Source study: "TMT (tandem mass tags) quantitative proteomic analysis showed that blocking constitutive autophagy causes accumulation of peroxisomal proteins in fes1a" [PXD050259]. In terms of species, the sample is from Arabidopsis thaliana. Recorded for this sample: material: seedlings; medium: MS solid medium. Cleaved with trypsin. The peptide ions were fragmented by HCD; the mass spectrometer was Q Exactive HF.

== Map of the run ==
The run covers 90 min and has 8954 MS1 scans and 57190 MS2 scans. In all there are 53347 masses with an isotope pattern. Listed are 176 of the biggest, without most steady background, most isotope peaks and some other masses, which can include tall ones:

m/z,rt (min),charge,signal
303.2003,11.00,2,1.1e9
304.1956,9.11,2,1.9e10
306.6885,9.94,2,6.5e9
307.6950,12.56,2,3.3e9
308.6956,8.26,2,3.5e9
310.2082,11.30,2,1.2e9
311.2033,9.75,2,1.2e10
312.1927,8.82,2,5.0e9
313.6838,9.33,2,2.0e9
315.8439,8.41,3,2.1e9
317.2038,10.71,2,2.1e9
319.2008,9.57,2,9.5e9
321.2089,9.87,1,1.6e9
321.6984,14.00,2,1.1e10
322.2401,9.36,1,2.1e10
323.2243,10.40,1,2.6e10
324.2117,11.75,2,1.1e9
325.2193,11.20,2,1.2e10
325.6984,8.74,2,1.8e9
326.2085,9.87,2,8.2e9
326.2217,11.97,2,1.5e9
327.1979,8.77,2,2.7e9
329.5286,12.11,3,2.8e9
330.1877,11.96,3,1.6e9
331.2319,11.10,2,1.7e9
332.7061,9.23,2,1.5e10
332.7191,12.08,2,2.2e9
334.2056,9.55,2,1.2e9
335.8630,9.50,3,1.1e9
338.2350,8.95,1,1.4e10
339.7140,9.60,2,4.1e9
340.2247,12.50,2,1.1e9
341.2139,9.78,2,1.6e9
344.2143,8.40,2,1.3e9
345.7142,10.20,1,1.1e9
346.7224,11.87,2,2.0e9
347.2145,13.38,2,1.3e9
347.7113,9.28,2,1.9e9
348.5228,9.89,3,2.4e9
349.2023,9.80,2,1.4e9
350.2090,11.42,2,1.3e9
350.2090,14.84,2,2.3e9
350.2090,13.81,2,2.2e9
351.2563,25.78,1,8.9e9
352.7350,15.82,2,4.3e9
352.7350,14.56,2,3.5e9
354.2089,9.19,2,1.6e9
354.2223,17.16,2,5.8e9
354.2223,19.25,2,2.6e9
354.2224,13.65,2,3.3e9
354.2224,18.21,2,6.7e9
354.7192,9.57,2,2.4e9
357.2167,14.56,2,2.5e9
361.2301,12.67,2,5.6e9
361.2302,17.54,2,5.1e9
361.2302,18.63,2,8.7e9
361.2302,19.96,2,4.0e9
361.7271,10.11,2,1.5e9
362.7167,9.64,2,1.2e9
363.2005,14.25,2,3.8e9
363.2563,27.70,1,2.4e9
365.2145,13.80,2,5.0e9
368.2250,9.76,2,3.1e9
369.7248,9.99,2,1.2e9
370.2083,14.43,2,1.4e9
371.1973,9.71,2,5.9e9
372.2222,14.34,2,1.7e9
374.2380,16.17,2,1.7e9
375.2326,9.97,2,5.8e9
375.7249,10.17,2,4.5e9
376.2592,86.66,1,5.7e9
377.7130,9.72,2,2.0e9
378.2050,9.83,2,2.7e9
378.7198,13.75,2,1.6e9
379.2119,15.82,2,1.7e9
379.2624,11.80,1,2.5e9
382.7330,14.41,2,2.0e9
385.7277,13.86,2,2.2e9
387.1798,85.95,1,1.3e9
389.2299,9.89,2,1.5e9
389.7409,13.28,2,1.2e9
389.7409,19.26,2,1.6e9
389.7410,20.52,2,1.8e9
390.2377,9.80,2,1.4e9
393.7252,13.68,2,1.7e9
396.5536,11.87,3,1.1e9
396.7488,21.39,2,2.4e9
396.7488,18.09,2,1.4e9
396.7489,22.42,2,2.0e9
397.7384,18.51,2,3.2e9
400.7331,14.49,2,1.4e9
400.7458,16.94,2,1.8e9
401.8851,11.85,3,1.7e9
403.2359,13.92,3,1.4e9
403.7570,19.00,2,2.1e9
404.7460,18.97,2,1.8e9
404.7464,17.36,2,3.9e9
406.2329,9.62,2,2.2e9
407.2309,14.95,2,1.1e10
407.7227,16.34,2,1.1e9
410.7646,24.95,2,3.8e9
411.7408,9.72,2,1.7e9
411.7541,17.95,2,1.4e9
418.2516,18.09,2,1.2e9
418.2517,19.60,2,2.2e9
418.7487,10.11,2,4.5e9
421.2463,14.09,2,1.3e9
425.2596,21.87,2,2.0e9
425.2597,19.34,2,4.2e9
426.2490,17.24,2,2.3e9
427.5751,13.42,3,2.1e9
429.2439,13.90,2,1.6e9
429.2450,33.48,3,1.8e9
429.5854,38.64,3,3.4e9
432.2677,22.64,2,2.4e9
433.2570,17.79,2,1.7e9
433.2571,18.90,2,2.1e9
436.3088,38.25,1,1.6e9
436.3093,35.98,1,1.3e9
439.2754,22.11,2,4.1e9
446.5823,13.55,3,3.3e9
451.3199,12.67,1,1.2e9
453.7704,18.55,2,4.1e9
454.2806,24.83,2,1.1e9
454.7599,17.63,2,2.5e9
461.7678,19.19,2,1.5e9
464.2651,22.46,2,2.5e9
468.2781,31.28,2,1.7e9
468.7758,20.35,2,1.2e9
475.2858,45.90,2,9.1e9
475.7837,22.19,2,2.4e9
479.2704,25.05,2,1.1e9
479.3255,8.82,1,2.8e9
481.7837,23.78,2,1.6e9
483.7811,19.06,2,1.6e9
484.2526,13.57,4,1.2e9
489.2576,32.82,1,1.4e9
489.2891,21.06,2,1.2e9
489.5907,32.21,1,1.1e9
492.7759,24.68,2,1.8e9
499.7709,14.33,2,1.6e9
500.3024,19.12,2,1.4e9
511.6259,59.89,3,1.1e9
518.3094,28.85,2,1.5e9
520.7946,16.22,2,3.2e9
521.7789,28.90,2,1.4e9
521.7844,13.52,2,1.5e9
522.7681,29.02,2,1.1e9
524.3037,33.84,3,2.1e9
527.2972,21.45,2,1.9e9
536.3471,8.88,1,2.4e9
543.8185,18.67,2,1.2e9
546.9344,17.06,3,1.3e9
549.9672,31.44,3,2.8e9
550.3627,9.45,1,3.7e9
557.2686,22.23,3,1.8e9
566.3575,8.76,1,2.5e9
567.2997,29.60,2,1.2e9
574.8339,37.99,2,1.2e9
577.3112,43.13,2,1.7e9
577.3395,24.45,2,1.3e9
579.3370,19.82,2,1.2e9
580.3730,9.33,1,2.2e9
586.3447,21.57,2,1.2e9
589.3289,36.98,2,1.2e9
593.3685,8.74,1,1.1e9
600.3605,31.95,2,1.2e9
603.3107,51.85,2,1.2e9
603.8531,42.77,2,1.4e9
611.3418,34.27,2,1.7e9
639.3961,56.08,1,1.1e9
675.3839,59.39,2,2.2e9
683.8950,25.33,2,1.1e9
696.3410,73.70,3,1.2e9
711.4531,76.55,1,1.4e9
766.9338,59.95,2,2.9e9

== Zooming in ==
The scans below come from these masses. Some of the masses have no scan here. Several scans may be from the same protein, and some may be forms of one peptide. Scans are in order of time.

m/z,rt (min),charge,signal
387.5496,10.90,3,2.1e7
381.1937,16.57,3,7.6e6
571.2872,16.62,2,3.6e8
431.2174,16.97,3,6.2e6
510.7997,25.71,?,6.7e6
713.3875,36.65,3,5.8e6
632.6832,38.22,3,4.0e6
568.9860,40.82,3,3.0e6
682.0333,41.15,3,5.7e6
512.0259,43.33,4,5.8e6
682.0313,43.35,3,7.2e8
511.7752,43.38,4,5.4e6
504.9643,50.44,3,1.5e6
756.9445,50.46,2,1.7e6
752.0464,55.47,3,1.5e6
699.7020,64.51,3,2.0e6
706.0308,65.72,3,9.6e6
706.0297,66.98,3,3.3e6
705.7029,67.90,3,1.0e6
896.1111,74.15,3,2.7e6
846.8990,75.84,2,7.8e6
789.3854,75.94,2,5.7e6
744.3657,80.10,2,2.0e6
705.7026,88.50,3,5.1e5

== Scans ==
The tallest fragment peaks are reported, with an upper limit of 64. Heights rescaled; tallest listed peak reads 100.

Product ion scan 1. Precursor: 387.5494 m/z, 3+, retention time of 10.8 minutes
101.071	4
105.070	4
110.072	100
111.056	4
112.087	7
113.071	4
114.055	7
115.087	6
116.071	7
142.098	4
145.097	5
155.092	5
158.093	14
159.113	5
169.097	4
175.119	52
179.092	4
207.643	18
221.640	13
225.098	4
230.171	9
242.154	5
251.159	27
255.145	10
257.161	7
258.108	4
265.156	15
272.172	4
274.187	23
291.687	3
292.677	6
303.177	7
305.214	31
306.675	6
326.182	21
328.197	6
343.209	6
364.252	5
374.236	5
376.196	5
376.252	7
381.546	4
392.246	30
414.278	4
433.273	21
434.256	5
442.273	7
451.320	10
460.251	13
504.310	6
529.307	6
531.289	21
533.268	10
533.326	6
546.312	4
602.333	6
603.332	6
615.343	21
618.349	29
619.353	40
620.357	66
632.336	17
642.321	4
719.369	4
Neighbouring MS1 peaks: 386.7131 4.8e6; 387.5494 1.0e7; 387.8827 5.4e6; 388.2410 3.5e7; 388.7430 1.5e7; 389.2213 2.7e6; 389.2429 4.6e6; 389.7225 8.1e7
Putative IDs:
1. [TMTpro]-SHTAGEVR, probability 0.90
From: Phytochrome A (PHYA, P14712)
Fragment annotation: y(1) 175.119, y(2) 274.187, y(4) 460.251, y(5) 531.289, y(6) 632.336, b(1) 392.246, b(2) 529.307, b(2)^2 265.156, y(1)-NH3 158.093, y(2)-NH3 257.161, y(7)-H2O^2 376.196, b(3)-H2O^2 306.675, a(1) 364.252, prec-H2O^3 381.546, int. AGE 258.108, immonium H 110.072, immonium R-NH3 112.087, cleaved tag 305.214

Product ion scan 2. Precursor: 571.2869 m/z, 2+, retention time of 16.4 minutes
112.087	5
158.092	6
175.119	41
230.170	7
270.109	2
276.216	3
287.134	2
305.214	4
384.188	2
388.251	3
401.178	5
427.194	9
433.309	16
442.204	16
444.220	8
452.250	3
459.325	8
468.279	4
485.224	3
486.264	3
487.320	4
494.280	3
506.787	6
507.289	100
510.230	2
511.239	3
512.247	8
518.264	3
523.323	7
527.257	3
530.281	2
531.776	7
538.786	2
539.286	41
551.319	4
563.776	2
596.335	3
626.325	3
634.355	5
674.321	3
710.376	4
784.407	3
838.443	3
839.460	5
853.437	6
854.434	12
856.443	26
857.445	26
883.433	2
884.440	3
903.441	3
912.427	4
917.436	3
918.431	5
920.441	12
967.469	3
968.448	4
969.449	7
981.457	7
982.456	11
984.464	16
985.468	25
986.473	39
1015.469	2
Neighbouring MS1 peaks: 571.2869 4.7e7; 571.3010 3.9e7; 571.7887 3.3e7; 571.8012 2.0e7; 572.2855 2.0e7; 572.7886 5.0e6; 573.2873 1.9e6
Putative IDs:
1. [TMTpro]-M[Oxidation]VM[Oxidation]PGDR, probability 0.90
From: Elongation factor Tu, chloroplastic (TUFA, P17745)
Fragment annotation: y(1) 175.119, y(4) 444.220, b(1) 452.250, b(2) 551.319, y(1)-NH3 158.092, y(4)-NH3 427.194, y(5)-CH4SO 527.257, y(6)-CH4SO 626.325, b(2)-CH4SO 487.320, b(3)-CH4SO 634.355, a(2) 523.323, prec-CH4SO^2 539.286, immonium R-NH3 112.087, cleaved tag 305.214
Likely co-fragmented peptide: [TMTpro]-YAGNQER, 2+, precursor 571.30. Ions: b(3) 596.335, y(6) 674.321, b(4) 710.376, b(5) 838.443

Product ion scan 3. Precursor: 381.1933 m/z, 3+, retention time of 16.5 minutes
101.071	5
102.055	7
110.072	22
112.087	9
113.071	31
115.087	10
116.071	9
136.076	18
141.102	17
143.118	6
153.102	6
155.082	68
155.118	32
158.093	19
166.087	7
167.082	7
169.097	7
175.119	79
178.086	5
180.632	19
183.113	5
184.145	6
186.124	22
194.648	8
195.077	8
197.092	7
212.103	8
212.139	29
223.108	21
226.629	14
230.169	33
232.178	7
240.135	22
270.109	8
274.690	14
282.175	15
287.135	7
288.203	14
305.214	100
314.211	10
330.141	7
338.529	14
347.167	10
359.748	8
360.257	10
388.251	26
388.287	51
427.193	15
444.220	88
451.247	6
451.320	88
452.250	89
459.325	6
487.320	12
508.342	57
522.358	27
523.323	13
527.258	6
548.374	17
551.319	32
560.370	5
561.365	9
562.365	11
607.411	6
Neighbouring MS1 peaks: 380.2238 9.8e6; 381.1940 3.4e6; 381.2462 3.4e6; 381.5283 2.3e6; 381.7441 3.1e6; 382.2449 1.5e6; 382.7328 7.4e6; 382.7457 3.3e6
Same neutral mass as scan 2, at another charge and at about the same time. The peaks in common include scan 2's b(1), b(2), y(1) and y(4).
Putative IDs:
1. [TMTpro]-M[Oxidation]VM[Oxidation]PGDR, probability 0.99
From: Elongation factor Tu, chloroplastic (TUFA, P17745)
Fragment annotation: y(1) 175.119, y(3) 347.167, y(4) 444.220, b(1) 452.250, b(2) 551.319, y(1)-NH3 158.093, y(3)-NH3 330.141, y(4)-NH3 427.193, y(5)-CH4SO 527.258, b(2)-CH4SO 487.320, a(2) 523.323, int. PGD 270.109, immonium R-NH3 112.087, cleaved tag 305.214

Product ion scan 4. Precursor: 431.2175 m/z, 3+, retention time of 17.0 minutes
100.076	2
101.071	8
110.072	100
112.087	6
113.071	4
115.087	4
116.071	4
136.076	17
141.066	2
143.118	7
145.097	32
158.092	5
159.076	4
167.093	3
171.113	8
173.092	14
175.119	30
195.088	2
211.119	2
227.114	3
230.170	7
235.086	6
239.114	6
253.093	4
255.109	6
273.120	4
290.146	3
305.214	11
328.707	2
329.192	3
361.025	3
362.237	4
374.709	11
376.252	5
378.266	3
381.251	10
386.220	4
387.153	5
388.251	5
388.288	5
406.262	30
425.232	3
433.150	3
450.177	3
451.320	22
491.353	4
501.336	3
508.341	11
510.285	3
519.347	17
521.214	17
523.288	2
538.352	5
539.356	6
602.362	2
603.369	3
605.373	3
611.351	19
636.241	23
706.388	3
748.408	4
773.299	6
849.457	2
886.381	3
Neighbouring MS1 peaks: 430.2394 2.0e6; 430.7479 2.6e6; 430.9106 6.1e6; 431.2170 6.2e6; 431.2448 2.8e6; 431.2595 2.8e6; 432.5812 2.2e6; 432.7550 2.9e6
Putative IDs:
1. [TMTpro]-TLHDAC[Carbamidomethyl]DR, probability 0.99
From: Conserved oligomeric Golgi complex subunit 3 (COG3, F4HQ84)
Fragment annotation: y(1) 175.119, y(2) 290.146, y(3) 450.177, y(4) 521.214, y(5) 636.241, y(6) 773.299, y(6)^2 387.153, y(7) 886.381, b(1) 406.262, b(2) 519.347, b(3)^2 328.707, b(4)^2 386.220, y(1)-NH3 158.092, y(2)-NH3 273.120, y(3)-NH3 433.150, b(2)-H2O 501.336, a(1) 378.266, a(2) 491.353, int. HD 253.093, immonium H 110.072, immonium R-NH3 112.087, cleaved tag 305.214

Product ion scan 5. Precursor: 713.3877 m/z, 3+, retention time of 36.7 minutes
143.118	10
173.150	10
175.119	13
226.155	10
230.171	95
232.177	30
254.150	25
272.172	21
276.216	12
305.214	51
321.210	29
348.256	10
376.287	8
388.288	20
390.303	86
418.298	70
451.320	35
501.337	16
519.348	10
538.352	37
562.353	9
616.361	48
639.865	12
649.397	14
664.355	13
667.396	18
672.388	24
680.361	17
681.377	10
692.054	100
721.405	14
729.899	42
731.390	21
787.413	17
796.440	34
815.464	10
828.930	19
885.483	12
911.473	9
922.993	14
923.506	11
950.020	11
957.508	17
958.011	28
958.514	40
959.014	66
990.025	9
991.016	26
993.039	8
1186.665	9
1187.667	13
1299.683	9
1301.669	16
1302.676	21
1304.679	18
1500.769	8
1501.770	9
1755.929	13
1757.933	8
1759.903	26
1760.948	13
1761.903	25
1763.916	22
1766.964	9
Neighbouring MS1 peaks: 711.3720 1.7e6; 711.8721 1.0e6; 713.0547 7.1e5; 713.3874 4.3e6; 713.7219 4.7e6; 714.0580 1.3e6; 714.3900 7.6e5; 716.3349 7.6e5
Putative IDs:
1. [TMTpro]-IM[Oxidation]N[Deamidated]DK[TMTpro]DEESK[TMTpro], probability 0.99
From: Elongation factor Tu, chloroplastic (TUFA, P17745)
Fragment annotation: y(1) 451.320, y(2) 538.352, y(3) 667.396, y(4) 796.440, y(6)^2 672.388, y(7)^2 729.899, y(8)^2 787.413, b(1) 418.298, b(3) 680.361, b(2)-CH4SO 501.337, b(3)-CH4SO 616.361, b(4)-CH4SO 731.390, a(1) 390.303, prec-CH4SO^3 692.054, cleaved tag 305.214

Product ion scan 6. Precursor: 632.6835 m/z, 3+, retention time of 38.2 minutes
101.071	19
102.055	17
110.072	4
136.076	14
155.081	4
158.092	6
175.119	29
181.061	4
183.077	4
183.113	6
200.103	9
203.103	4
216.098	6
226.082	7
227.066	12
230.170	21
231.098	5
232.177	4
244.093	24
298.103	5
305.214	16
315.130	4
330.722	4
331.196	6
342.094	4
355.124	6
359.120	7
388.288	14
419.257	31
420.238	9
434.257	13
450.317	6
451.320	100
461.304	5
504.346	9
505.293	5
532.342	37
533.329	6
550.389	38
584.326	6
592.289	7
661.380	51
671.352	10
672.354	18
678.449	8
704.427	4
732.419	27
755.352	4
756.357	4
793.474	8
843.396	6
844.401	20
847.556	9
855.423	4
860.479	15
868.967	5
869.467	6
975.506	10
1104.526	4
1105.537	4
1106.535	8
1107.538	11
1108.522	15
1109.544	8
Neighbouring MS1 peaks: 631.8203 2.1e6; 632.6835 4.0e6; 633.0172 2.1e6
Putative IDs:
1. [TMTpro]-NIEAQDQDQVK[TMTpro], probability 0.99
From: Chromatin structure-remodeling complex protein SYD (SYD, F4IHS2)
Fragment annotation: y(1) 451.320, y(2) 550.389, y(3) 678.449, y(4) 793.474, b(1) 419.257, b(2) 532.342, b(3) 661.380, b(4) 732.419, b(5) 860.479, b(6) 975.506, a(2) 504.346, a(4) 704.427, int. AQ 200.103, int. QD-CO 216.098, int. QD 244.093, int. AQD 315.130, int. DQD 359.120, immonium Q 101.071, immonium E 102.055, cleaved tag 305.214

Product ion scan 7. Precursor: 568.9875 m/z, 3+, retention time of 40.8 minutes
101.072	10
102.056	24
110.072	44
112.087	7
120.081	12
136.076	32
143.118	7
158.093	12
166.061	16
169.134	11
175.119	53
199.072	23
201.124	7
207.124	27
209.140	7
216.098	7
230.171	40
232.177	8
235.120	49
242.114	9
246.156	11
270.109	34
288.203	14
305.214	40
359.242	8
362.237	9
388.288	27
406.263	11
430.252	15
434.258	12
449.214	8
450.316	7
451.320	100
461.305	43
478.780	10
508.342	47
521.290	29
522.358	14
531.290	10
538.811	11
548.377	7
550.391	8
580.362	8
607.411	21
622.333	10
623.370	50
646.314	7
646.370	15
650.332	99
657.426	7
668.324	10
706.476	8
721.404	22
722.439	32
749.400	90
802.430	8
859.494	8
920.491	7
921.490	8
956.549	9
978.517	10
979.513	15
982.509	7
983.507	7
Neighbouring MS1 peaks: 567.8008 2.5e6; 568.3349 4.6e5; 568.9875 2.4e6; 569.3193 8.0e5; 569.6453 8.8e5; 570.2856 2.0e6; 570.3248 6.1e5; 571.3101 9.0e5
Putative IDs:
1. [TMTpro]-TDEVPHVDGK[TMTpro], probability 0.99
From: Chromatin structure-remodeling complex protein SYD (SYD, F4IHS2)
Fragment annotation: y(1) 451.320, y(2) 508.342, y(3) 623.370, y(4) 722.439, y(5) 859.494, y(5)^2 430.252, y(6) 956.549, y(6)^2 478.780, b(1) 406.263, b(2) 521.290, b(3) 650.332, b(4) 749.400, b(6) 983.507, a(3) 622.333, a(4) 721.404, int. PH-CO 207.124, int. PH 235.120, int. PHVD 449.214, immonium E 102.056, immonium H 110.072, cleaved tag 305.214

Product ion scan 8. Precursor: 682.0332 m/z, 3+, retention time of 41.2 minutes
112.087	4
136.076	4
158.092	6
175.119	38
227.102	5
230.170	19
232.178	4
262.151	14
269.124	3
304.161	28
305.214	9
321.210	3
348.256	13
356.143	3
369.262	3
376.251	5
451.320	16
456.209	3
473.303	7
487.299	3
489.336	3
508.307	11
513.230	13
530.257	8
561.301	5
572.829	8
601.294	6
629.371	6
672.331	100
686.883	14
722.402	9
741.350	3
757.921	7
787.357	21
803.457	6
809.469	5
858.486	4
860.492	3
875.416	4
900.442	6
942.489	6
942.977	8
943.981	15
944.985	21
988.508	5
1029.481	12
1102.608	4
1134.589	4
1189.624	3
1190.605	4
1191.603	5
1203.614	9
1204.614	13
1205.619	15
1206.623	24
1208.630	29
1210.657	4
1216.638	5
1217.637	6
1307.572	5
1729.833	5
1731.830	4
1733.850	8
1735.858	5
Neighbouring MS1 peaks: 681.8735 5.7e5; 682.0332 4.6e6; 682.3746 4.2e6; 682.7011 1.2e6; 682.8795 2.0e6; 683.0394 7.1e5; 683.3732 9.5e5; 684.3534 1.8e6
Putative IDs:
1. [TMTpro]-K[TMTpro]YDEIDAAPEER, probability 0.99
From: Elongation factor Tu, chloroplastic (TUFA, P17745)
Fragment annotation: y(1) 175.119, y(2) 304.161, y(4) 530.257, y(5) 601.294, y(6) 672.331, y(7) 787.357, y(8) 900.442, y(9) 1029.481, y(11) 1307.572, b(1)^2 369.262, b(3)^2 508.307, b(4)^2 572.829, b(5)^2 629.371, b(6)^2 686.883, b(7)^2 722.402, b(8)^2 757.921, y(1)-NH3 158.092, y(4)-NH3 513.230, int. PE 227.102, int. PEE 356.143, immonium R-NH3 112.087, immonium Y 136.076, cleaved tag 305.214

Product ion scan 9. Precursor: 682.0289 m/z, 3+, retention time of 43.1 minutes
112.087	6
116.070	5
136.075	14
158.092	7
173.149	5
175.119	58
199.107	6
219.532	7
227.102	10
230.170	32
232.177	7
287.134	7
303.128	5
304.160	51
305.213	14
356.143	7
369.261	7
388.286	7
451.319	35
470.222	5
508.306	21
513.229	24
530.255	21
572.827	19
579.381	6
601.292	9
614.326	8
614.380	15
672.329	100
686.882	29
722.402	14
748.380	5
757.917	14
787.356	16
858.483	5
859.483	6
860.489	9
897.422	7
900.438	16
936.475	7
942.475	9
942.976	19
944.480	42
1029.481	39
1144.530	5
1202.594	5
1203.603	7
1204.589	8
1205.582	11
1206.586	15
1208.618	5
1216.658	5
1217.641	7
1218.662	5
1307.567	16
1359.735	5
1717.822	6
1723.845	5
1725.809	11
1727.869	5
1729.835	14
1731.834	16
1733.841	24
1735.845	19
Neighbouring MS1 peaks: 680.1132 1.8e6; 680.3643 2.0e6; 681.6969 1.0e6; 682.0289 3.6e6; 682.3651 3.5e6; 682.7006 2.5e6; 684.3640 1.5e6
The same precursor as scan 8, but 2 min later. Shared peaks include scan 8's y(2), y(4), y(5), y(6), y(7), y(8), y(9) and y(11).
Putative IDs:
1. [TMTpro]-K[TMTpro]YDEIDAAPEER, probability 0.90
From: Elongation factor Tu, chloroplastic (TUFA, P17745)
Fragment annotation: y(1) 175.119, y(2) 304.160, y(4) 530.255, y(5) 601.292, y(6) 672.329, y(7) 787.356, y(8) 900.438, y(9) 1029.481, y(11) 1307.567, b(1)^2 369.261, b(3)^2 508.306, b(4)^2 572.827, b(6)^2 686.882, b(7)^2 722.402, b(8)^2 757.917, y(1)-NH3 158.092, y(2)-NH3 287.134, y(4)-NH3 513.229, int. PE-CO 199.107, int. PE 227.102, int. PEE 356.143, immonium R-NH3 112.087, immonium Y 136.075, cleaved tag 305.213

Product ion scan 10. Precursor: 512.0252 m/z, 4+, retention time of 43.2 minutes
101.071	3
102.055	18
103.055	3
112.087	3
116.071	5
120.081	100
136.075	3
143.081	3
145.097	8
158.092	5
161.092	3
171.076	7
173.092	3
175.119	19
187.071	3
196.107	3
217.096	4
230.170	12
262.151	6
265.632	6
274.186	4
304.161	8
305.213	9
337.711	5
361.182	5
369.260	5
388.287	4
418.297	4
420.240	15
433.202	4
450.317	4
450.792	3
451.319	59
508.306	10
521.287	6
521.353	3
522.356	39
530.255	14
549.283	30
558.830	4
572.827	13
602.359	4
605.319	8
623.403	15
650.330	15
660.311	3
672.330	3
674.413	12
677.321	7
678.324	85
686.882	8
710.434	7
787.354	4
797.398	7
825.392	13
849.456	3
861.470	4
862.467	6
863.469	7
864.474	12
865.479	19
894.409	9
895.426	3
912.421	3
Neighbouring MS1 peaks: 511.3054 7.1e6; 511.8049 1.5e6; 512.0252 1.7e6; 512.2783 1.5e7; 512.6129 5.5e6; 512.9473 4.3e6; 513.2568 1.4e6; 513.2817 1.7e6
Putative IDs:
1. [TMTpro]-K[TMTpro]YDEIDAAPEER with an M+1 precursor, probability 0.99
From: Elongation factor Tu, chloroplastic (TUFA, P17745)
Fragment annotation: y(1) 175.119, y(2) 304.161, y(3) 433.202, y(4) 530.255, y(4)^2 265.632, y(6) 672.330, y(7) 787.354, b(1)^2 369.260, b(2)^2 450.792, b(3)^2 508.306, b(4)^2 572.827, b(6)^2 686.882, y(1)-NH3 158.092, immonium E 102.055, immonium R-NH3 112.087, immonium Y 136.075, cleaved tag 305.213

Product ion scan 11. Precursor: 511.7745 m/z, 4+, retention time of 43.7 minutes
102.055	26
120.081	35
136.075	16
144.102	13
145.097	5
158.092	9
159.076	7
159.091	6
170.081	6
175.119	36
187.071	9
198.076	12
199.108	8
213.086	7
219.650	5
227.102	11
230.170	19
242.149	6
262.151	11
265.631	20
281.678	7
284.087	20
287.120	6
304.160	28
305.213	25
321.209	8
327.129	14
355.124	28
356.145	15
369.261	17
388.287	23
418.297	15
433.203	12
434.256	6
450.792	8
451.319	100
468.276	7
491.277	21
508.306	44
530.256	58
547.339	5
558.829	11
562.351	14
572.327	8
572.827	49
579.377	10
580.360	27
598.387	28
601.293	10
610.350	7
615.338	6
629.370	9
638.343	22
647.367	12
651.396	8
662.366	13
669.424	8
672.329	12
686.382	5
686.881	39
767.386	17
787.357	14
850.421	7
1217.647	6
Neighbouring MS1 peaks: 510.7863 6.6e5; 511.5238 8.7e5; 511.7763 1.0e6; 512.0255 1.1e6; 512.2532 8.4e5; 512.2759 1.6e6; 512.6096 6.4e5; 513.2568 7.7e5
Same neutral mass as scan 9, in a different charge state. The peaks in common include scan 9's b(4)^2, b(6)^2, y(1), y(2), y(4), y(5), y(6) and y(7).
Putative IDs:
1. [TMTpro]-K[TMTpro]YDEIDAAPEER, probability 0.99
From: Elongation factor Tu, chloroplastic (TUFA, P17745)
Fragment annotation: y(1) 175.119, y(2) 304.160, y(3) 433.203, y(4) 530.256, y(4)^2 265.631, y(5) 601.293, y(6) 672.329, y(7) 787.357, b(1)^2 369.261, b(2)^2 450.792, b(3)^2 508.306, b(4)^2 572.827, b(5)^2 629.370, b(6)^2 686.881, y(1)-NH3 158.092, int. PEE 356.145, immonium E 102.055, immonium Y 136.075, cleaved tag 305.213

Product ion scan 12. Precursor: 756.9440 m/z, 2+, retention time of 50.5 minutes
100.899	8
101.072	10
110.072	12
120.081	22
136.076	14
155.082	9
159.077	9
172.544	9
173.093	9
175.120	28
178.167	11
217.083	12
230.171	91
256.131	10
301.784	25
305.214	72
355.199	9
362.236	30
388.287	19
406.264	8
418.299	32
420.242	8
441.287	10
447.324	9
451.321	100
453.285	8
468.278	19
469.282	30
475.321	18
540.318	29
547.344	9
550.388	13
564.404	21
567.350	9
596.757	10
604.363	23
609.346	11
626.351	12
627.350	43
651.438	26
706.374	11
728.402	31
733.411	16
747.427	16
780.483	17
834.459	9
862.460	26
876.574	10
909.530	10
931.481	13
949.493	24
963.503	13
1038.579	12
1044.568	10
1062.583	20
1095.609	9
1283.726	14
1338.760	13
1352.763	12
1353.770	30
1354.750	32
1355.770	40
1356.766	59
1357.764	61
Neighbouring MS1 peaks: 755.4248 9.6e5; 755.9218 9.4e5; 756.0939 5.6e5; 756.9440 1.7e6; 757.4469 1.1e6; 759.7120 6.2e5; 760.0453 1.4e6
Putative IDs:
1. [TMTpro]-GIEEESLK[TMTpro], probability 0.98
From: Protein S-acyltransferase 24 (PAT24, Q52T38)
Fragment annotation: y(1) 451.321, y(2) 564.404, y(3) 651.438, y(4) 780.483, y(5) 909.530, y(6) 1038.579, b(1) 362.236, b(2) 475.321, b(3) 604.363, b(4) 733.411, b(5) 862.460, b(6) 949.493, b(7) 1062.583, b(6)-H2O 931.481, b(7)-H2O 1044.568, a(2) 447.324, a(5) 834.459, cleaved tag 305.214

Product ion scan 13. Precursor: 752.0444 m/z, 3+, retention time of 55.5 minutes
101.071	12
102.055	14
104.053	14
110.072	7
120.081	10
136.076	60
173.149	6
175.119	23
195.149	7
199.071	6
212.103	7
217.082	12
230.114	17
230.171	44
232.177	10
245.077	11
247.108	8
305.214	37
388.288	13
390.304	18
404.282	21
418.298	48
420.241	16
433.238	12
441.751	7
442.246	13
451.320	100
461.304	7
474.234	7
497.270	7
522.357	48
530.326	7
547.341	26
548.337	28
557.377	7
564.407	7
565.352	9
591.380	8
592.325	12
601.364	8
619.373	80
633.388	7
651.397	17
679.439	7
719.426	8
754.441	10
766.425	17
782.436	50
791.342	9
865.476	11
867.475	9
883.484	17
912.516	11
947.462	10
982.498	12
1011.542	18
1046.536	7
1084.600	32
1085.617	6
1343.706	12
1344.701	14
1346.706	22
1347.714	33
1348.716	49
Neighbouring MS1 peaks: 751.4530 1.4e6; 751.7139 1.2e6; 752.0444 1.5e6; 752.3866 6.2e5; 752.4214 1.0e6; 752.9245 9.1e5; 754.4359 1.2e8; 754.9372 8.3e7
Putative IDs:
1. [TMTpro]-VGSAYTQMEDTDEAK[TMTpro] with an M+1 precursor, probability 0.99
From: Chromatin structure-remodeling complex protein SYD (SYD, F4IHS2)
Fragment annotation: y(1) 451.320, y(2) 522.357, y(3) 651.397, y(4) 766.425, y(5) 867.475, y(6) 982.498, b(1) 404.282, b(2) 461.304, b(3) 548.337, b(4) 619.373, b(5) 782.436, b(6) 883.484, b(7) 1011.542, y(3)-H2O 633.388, b(3)-H2O 530.326, b(4)-H2O 601.364, b(6)-H2O 865.476, a(4) 591.380, a(5) 754.441, int. DT-H2O 199.071, int. TQ-H2O 212.103, int. DT 217.082, int. TQ 230.114, int. ED 245.077, immonium Q 101.071, immonium E 102.055, immonium M 104.053, immonium Y 136.076, cleaved tag 305.214

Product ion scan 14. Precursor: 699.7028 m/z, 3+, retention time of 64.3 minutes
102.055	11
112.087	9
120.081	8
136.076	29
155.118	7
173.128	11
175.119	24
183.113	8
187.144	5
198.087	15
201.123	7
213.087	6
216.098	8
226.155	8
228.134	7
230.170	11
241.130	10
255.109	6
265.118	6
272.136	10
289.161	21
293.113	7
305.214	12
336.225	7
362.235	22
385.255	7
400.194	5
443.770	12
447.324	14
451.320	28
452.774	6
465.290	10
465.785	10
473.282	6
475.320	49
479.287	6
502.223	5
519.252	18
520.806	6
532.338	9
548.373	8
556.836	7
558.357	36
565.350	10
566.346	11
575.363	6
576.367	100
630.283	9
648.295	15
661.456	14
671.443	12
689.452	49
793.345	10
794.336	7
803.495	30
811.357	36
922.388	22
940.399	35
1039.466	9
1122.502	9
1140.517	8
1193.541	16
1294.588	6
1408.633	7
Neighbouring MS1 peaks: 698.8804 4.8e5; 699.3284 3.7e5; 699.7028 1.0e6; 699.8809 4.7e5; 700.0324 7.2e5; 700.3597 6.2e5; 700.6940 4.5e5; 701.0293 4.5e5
Putative IDs:
1. [TMTpro]-GITINT[Dehydrated]ATVEYETENR, probability 0.65
2. [TMTpro]-GITINTAT[Dehydrated]VEYETENR, probability 0.20
Localization is not certain.
From: Elongation factor Tu, chloroplastic (TUFA, P17745)
Fragment annotation under the best match: y(1) 175.119, y(2) 289.161, y(4) 519.252, y(5) 648.295, y(6) 811.357, y(7) 940.399, y(8) 1039.466, y(9) 1140.517, y(11) 1294.588, y(12) 1408.633, b(1) 362.235, b(2) 475.320, b(3) 576.367, b(4) 689.452, b(5) 803.495, y(2)-NH3 272.136, y(3)-H2O 400.194, y(4)-NH3 502.223, y(5)-H2O 630.283, y(6)-H2O 793.345, y(6)-NH3 794.336, y(7)-H2O 922.388, y(9)-H2O 1122.502, y(10)-H2O 1193.541, b(3)-H2O 558.357, b(4)-H2O 671.443, a(2) 447.324, a(3) 548.373, a(4) 661.456, int. TV-CO 173.128, int. TV-H2O 183.113, int. NT[Dehydrated] 198.087, int. TV 201.123, int. IN 228.134, int. EY-CO 265.118, int. EY 293.113, immonium E 102.055, immonium R-NH3 112.087, immonium Y 136.076, cleaved tag 305.214

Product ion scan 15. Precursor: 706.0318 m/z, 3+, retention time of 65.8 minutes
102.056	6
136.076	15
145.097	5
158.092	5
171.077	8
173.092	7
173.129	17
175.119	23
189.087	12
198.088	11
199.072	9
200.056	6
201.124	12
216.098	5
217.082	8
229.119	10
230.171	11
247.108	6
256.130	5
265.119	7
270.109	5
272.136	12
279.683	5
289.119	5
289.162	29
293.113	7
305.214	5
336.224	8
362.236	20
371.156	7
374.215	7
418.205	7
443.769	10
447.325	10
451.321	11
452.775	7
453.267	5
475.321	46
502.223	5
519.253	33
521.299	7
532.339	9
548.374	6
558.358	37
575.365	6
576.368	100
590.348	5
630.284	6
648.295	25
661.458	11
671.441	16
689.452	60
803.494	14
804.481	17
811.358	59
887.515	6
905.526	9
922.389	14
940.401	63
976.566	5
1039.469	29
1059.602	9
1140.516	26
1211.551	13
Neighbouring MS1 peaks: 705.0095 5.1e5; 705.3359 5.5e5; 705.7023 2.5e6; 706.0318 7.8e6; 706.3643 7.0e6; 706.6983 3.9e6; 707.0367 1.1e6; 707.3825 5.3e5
Putative IDs:
1. [TMTpro]-GITIN[Deamidated]TATVEYETENR, probability 0.90
From: Elongation factor Tu, chloroplastic (TUFA, P17745)
Fragment annotation: y(1) 175.119, y(2) 289.162, y(3) 418.205, y(4) 519.253, y(5) 648.295, y(6) 811.358, y(7) 940.401, y(8) 1039.469, y(9) 1140.516, y(10) 1211.551, b(1) 362.236, b(2) 475.321, b(3) 576.368, b(4) 689.452, b(5) 804.481, b(6) 905.526, b(7) 976.566, y(1)-NH3 158.092, y(2)-NH3 272.136, y(4)-NH3 502.223, y(5)-H2O 630.284, y(7)-H2O 922.389, b(3)-H2O 558.358, b(4)-H2O 671.441, b(6)-H2O 887.515, b(8)-H2O 1059.602, a(2) 447.325, a(3) 548.374, a(4) 661.458, int. TA-CO 145.097, int. TA 173.092, int. TV-CO 173.129, int. N[Deamidated]T-CO 189.087, int. N[Deamidated]T-H2O 199.072, int. TV 201.124, int. N[Deamidated]T 217.082, int. IN[Deamidated] 229.119, int. EY-CO 265.119, int. EY 293.113, immonium E 102.056, immonium Y 136.076, cleaved tag 305.214

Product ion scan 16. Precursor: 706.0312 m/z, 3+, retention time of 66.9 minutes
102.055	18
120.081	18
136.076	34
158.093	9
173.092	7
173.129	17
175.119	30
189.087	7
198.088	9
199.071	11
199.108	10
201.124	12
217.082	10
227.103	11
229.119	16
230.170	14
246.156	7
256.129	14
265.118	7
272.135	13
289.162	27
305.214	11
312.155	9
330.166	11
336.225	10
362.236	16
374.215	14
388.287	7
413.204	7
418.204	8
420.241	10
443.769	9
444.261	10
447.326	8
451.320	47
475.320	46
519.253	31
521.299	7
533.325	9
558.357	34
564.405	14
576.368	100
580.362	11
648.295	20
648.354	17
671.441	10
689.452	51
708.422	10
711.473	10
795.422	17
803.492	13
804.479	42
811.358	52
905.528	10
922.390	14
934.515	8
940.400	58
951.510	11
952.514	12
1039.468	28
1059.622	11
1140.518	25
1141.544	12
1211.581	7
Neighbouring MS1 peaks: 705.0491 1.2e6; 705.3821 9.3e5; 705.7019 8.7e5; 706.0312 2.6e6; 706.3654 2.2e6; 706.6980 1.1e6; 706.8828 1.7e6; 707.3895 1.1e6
Same precursor as scan 15. The peaks in common include that scan's y(2), y(3), y(4), y(5), y(6), y(7), y(8) and y(9).
Putative IDs:
1. [TMTpro]-GITIN[Deamidated]TATVEYETENR, probability 0.95
From: Elongation factor Tu, chloroplastic (TUFA, P17745)
Fragment annotation: y(1) 175.119, y(2) 289.162, y(3) 418.204, y(4) 519.253, y(5) 648.295, y(6) 811.358, y(7) 940.400, y(8) 1039.468, y(9) 1140.518, b(1) 362.236, b(2) 475.320, b(3) 576.368, b(4) 689.452, b(5) 804.479, b(6) 905.528, y(1)-NH3 158.093, y(2)-NH3 272.135, y(7)-H2O 922.390, b(3)-H2O 558.357, b(4)-H2O 671.441, a(2) 447.326, int. TA 173.092, int. TV-CO 173.129, int. N[Deamidated]T-CO 189.087, int. N[Deamidated]T-H2O 199.071, int. TV 201.124, int. N[Deamidated]T 217.082, int. IN[Deamidated] 229.119, int. TIN[Deamidated]-H2O 312.155, int. TIN[Deamidated] 330.166, immonium E 102.055, immonium Y 136.076, cleaved tag 305.214

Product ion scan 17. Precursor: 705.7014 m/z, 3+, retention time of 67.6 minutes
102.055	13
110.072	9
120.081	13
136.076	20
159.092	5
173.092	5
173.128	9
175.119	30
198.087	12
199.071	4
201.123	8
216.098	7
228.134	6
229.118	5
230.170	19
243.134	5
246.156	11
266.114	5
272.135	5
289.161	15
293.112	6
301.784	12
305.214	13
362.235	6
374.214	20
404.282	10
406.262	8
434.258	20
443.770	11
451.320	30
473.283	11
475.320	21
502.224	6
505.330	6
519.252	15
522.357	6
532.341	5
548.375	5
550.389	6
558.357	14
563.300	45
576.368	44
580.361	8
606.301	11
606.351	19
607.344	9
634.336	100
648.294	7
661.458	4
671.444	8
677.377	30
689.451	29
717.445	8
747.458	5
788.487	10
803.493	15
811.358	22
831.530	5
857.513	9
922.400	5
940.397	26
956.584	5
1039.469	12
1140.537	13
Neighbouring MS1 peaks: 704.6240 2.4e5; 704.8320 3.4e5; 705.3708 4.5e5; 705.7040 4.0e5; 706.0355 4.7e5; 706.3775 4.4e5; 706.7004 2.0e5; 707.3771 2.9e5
Relative to scan 16, this peptide measures about 0.99 Da lighter. Shared peaks include that scan's b(4), y(1), y(2), y(4), y(5), y(6), y(7) and y(8). Shifted by that mass: that scan's b(5) to 803.493.
Putative IDs:
1. [TMTpro]-GITINTATVEYETENR, probability 0.99
From: Elongation factor Tu, chloroplastic (TUFA, P17745)
Fragment annotation: y(1) 175.119, y(2) 289.161, y(4) 519.252, y(5) 648.294, y(6) 811.358, y(7) 940.397, y(8) 1039.469, b(1) 362.235, b(2) 475.320, b(3) 576.368, b(4) 689.451, b(5) 803.493, y(2)-NH3 272.135, y(4)-NH3 502.224, b(3)-H2O 558.357, b(4)-H2O 671.444, a(3) 548.375, a(4) 661.458, immonium E 102.055, immonium Y 136.076, cleaved tag 305.214

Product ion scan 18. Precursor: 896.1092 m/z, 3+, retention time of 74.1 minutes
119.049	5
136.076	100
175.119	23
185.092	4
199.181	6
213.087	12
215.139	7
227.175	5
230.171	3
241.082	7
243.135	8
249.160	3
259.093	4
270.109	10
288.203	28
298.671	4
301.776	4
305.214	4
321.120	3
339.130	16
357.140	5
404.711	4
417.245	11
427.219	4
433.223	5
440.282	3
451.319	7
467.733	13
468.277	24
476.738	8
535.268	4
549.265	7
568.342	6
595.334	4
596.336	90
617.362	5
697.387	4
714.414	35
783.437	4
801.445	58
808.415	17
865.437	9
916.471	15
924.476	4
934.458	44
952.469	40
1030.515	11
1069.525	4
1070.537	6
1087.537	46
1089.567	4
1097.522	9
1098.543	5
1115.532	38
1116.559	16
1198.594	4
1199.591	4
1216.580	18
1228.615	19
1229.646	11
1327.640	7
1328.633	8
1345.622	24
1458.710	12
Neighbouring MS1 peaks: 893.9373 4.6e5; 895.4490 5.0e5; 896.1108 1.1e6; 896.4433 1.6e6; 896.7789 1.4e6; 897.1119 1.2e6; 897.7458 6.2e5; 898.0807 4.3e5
Putative IDs:
1. [TMTpro]-YQPDGSYLIEEGNDSPSLELR, probability 0.99
From: Methylcrotonoyl-CoA carboxylase subunit alpha, mitochondrial (MCCA, Q42523)
Fragment annotation: y(1) 175.119, y(2) 288.203, y(3) 417.245, y(5) 617.362, y(6) 714.414, y(7) 801.445, y(8) 916.471, y(9) 1030.515, y(10) 1087.537, y(11) 1216.580, y(12) 1345.622, y(13) 1458.710, b(1) 468.277, b(2) 596.336, b(4) 808.415, b(5) 865.437, b(6) 952.469, b(7) 1115.532, b(8) 1228.615, y(6)-NH3 697.387, y(7)-H2O 783.437, y(10)-H2O 1069.525, y(10)-H2O^2 535.268, b(6)-H2O 934.458, b(7)-H2O 1097.522, a(1) 440.282, a(2) 568.342, a(6) 924.476, int. SP 185.092, int. LI-CO 199.181, int. PD 213.087, int. IE-CO 215.139, int. LI 227.175, int. EE-H2O 241.082, int. IE 243.135, int. EE 259.093, int. PDG 270.109, int. PDGS 357.140, int. PSLE 427.219, immonium Y 136.076, cleaved tag 305.214, y(10)-H2O iso1 1070.537

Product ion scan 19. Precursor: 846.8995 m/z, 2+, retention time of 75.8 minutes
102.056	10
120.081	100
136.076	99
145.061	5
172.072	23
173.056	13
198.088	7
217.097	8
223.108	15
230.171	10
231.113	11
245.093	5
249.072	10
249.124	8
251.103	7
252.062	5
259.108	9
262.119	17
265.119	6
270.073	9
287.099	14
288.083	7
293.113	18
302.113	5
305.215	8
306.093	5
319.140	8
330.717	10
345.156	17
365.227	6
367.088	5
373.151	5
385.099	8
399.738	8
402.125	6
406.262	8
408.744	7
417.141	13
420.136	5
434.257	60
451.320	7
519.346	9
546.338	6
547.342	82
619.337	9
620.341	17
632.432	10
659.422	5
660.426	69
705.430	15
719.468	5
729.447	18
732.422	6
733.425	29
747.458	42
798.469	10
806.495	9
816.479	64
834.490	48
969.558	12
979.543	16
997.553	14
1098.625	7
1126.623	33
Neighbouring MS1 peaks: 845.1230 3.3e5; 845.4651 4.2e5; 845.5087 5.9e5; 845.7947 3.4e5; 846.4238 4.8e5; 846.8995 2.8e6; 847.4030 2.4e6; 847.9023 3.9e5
Putative IDs:
1. [TMTpro]-ELLSSYEFNGDD, probability 0.99
From: Elongation factor Tu, chloroplastic (TUFA, P17745)
Fragment annotation: y(2) 249.072, y(3) 306.093, y(4) 420.136, b(1) 434.257, b(2) 547.342, b(3) 660.426, b(4) 747.458, b(5) 834.490, b(6) 997.553, y(3)-H2O 288.083, y(4)-H2O 402.125, b(4)-H2O 729.447, b(5)-H2O 816.479, b(6)-H2O 979.543, a(1) 406.262, a(2) 519.346, a(3) 632.432, a(4) 719.468, a(5) 806.495, a(6) 969.558, int. GD-CO 145.061, int. NG 172.072, int. GD 173.056, int. SY-CO 223.108, int. SY 251.103, int. FN 262.119, int. YE-CO 265.119, int. NGD 287.099, int. YE 293.113, int. FNG 319.140, immonium E 102.056, immonium F 120.081, immonium Y 136.076, cleaved tag 305.215

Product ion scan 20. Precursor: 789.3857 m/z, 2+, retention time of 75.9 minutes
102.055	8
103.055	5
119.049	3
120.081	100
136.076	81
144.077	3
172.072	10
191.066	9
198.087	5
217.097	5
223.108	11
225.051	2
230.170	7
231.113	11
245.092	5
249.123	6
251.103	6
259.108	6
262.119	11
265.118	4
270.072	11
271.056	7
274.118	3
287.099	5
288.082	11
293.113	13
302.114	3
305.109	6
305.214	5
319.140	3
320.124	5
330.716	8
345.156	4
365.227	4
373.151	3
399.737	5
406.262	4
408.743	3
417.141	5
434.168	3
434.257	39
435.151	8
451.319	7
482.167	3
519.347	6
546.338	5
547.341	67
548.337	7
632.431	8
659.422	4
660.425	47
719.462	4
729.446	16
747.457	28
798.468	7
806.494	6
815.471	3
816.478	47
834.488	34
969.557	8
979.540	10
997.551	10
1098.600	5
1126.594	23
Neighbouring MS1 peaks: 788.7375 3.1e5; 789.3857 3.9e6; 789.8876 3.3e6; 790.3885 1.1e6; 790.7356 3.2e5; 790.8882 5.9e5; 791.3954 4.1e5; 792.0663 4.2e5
Compared with scan 19, the neutral mass is about 115.03 Da lighter. Shared peaks include scan 19's b(1), b(2), b(3), b(4), b(5) and b(6). Shifted by that mass: that scan's y(3) to 191.066 (y(2) here), y(4) to 305.109 (y(3) here).
Putative IDs:
1. [TMTpro]-ELLSSYEFNGD, probability 0.99
From: Elongation factor Tu, chloroplastic (TUFA, P17745)
Fragment annotation: y(2) 191.066, y(3) 305.109, b(1) 434.257, b(2) 547.341, b(3) 660.425, b(4) 747.457, b(5) 834.488, b(6) 997.551, b(7) 1126.594, y(3)-H2O 287.099, y(3)-NH3 288.082, y(4)-H2O 434.168, y(4)-NH3 435.151, b(4)-H2O 729.446, b(5)-H2O 816.478, b(6)-H2O 979.540, a(1) 406.262, a(2) 519.347, a(3) 632.431, a(4) 719.462, a(5) 806.494, a(6) 969.557, a(7) 1098.600, int. NG-CO 144.077, int. NG 172.072, int. SY-CO 223.108, int. SY 251.103, int. FN 262.119, int. YE-CO 265.118, int. YE 293.113, int. FNG 319.140, immonium E 102.055, immonium F 120.081, immonium Y 136.076, cleaved tag 305.214

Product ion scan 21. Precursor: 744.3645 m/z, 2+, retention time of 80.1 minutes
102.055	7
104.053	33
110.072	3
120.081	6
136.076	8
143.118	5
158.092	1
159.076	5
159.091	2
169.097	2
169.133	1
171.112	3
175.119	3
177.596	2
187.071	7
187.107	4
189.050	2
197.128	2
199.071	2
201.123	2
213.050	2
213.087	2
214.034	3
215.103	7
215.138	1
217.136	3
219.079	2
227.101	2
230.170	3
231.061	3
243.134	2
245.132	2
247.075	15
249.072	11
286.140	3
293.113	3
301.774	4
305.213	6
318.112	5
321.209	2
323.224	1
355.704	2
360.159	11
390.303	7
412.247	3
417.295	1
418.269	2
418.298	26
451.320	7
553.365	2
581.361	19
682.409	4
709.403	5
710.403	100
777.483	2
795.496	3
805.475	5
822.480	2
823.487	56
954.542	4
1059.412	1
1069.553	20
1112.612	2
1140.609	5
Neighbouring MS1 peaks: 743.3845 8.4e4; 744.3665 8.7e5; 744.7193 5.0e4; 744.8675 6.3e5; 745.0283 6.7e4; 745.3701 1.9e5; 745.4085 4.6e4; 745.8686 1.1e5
Putative IDs:
1. [TMTpro]-IYELMDAVDD, probability 0.99
From: Elongation factor Tu, chloroplastic (TUFA, P17745)
Fragment annotation: y(2) 249.072, b(1) 418.298, b(2) 581.361, b(3) 710.403, b(4) 823.487, b(6) 1069.553, y(2)-H2O 231.061, b(4)-H2O 805.475, a(1) 390.303, a(2) 553.365, a(3) 682.409, a(4) 795.496, int. AV-CO 143.118, int. DA-CO 159.076, int. AV 171.112, int. DA 187.071, int. VD-CO 187.107, int. VD 215.103, int. EL-CO 215.138, int. LM-CO 217.136, int. MD-CO 219.079, int. EL 243.134, int. LM 245.132, int. MD 247.075, int. DAV 286.140, int. YE 293.113, int. MDA 318.112, int. LMD 360.159, immonium E 102.055, immonium M 104.053, immonium Y 136.076, cleaved tag 305.213

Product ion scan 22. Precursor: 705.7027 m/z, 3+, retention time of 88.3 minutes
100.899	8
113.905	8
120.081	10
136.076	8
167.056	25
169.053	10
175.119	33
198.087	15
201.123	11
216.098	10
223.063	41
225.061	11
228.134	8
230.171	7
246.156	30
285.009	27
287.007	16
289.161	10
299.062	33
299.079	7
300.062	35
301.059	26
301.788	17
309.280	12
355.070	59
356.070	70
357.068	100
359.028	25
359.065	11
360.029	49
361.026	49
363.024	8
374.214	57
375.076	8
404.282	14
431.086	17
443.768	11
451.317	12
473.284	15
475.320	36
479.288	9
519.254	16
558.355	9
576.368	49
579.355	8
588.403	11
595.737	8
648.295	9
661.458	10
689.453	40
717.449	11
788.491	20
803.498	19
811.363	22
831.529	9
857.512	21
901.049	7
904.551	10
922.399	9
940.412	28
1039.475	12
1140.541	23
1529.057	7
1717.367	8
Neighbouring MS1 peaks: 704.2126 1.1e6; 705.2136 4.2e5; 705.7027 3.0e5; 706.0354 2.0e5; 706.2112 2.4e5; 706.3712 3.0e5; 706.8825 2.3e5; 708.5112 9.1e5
Same precursor as scan 17, but 21 min later. Recurring here: that scan's b(5), y(1), y(2), y(4), y(5), y(6), y(7) and y(8).
Putative IDs:
1. [TMTpro]-GITINTATVEYETENR, probability 0.99
From: Elongation factor Tu, chloroplastic (TUFA, P17745)
Fragment annotation: y(1) 175.119, y(2) 289.161, y(4) 519.254, y(5) 648.295, y(6) 811.363, y(7) 940.412, y(8) 1039.475, b(2) 475.320, b(3) 576.368, b(4) 689.453, b(5) 803.498, b(6) 904.551, y(7)-H2O 922.399, b(3)-H2O 558.355, a(4) 661.458, immonium Y 136.076

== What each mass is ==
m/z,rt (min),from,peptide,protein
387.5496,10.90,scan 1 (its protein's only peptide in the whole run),[TMTpro]-SHTAGEVR,PHYA (rests on one peptide)
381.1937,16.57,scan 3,[TMTpro]-M[Oxidation]VM[Oxidation]PGDR,TUFA
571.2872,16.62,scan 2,[TMTpro]-M[Oxidation]VM[Oxidation]PGDR,TUFA
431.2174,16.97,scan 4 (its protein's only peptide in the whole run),[TMTpro]-TLHDAC[Carbamidomethyl]DR,COG3 (rests on one peptide)
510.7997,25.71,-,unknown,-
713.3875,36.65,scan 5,[TMTpro]-IM[Oxidation]N[Deamidated]DK[TMTpro]DEESK[TMTpro],TUFA
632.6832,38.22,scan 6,[TMTpro]-NIEAQDQDQVK[TMTpro],SYD
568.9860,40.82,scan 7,[TMTpro]-TDEVPHVDGK[TMTpro],SYD
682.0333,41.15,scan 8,[TMTpro]-K[TMTpro]YDEIDAAPEER,TUFA
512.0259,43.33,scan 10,[TMTpro]-K[TMTpro]YDEIDAAPEER with an M+1 precursor,TUFA
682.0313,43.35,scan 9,[TMTpro]-K[TMTpro]YDEIDAAPEER,TUFA
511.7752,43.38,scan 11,[TMTpro]-K[TMTpro]YDEIDAAPEER,TUFA
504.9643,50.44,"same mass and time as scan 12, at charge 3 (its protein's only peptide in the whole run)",[TMTpro]-GIEEESLK[TMTpro],PAT24 (rests on one peptide)
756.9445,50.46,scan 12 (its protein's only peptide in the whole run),[TMTpro]-GIEEESLK[TMTpro],PAT24 (rests on one peptide)
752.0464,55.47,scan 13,[TMTpro]-VGSAYTQMEDTDEAK[TMTpro] with an M+1 precursor,SYD
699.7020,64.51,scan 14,[TMTpro]-GITINT[Dehydrated]ATVEYETENR (site uncertain),TUFA
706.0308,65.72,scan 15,[TMTpro]-GITIN[Deamidated]TATVEYETENR,TUFA
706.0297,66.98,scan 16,[TMTpro]-GITIN[Deamidated]TATVEYETENR,TUFA
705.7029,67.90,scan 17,[TMTpro]-GITINTATVEYETENR,TUFA
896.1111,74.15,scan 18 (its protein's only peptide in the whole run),[TMTpro]-YQPDGSYLIEEGNDSPSLELR,MCCA (rests on one peptide)
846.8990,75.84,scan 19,[TMTpro]-ELLSSYEFNGDD,TUFA
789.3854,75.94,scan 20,[TMTpro]-ELLSSYEFNGD,TUFA
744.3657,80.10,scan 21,[TMTpro]-IYELMDAVDD,TUFA
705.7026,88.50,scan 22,[TMTpro]-GITINTATVEYETENR,TUFA

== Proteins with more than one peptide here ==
- Scans 2, 3, 5, 8, 9, 10, 11, 14, 15, 16, 17, 19, 20, 21 and 22: 7 peptides of Elongation factor Tu, chloroplastic (TUFA, P17745). These scans cover residues 113-124, 127-142, 223-234, 266-275 and 422-438 of its 476 residues.
- Scans 6, 7 and 13: 3 peptides of Chromatin structure-remodeling complex protein SYD (SYD, F4IHS2). These scans cover residues 2112-2121, 2267-2281 and 3209-3219 of its 3574 residues.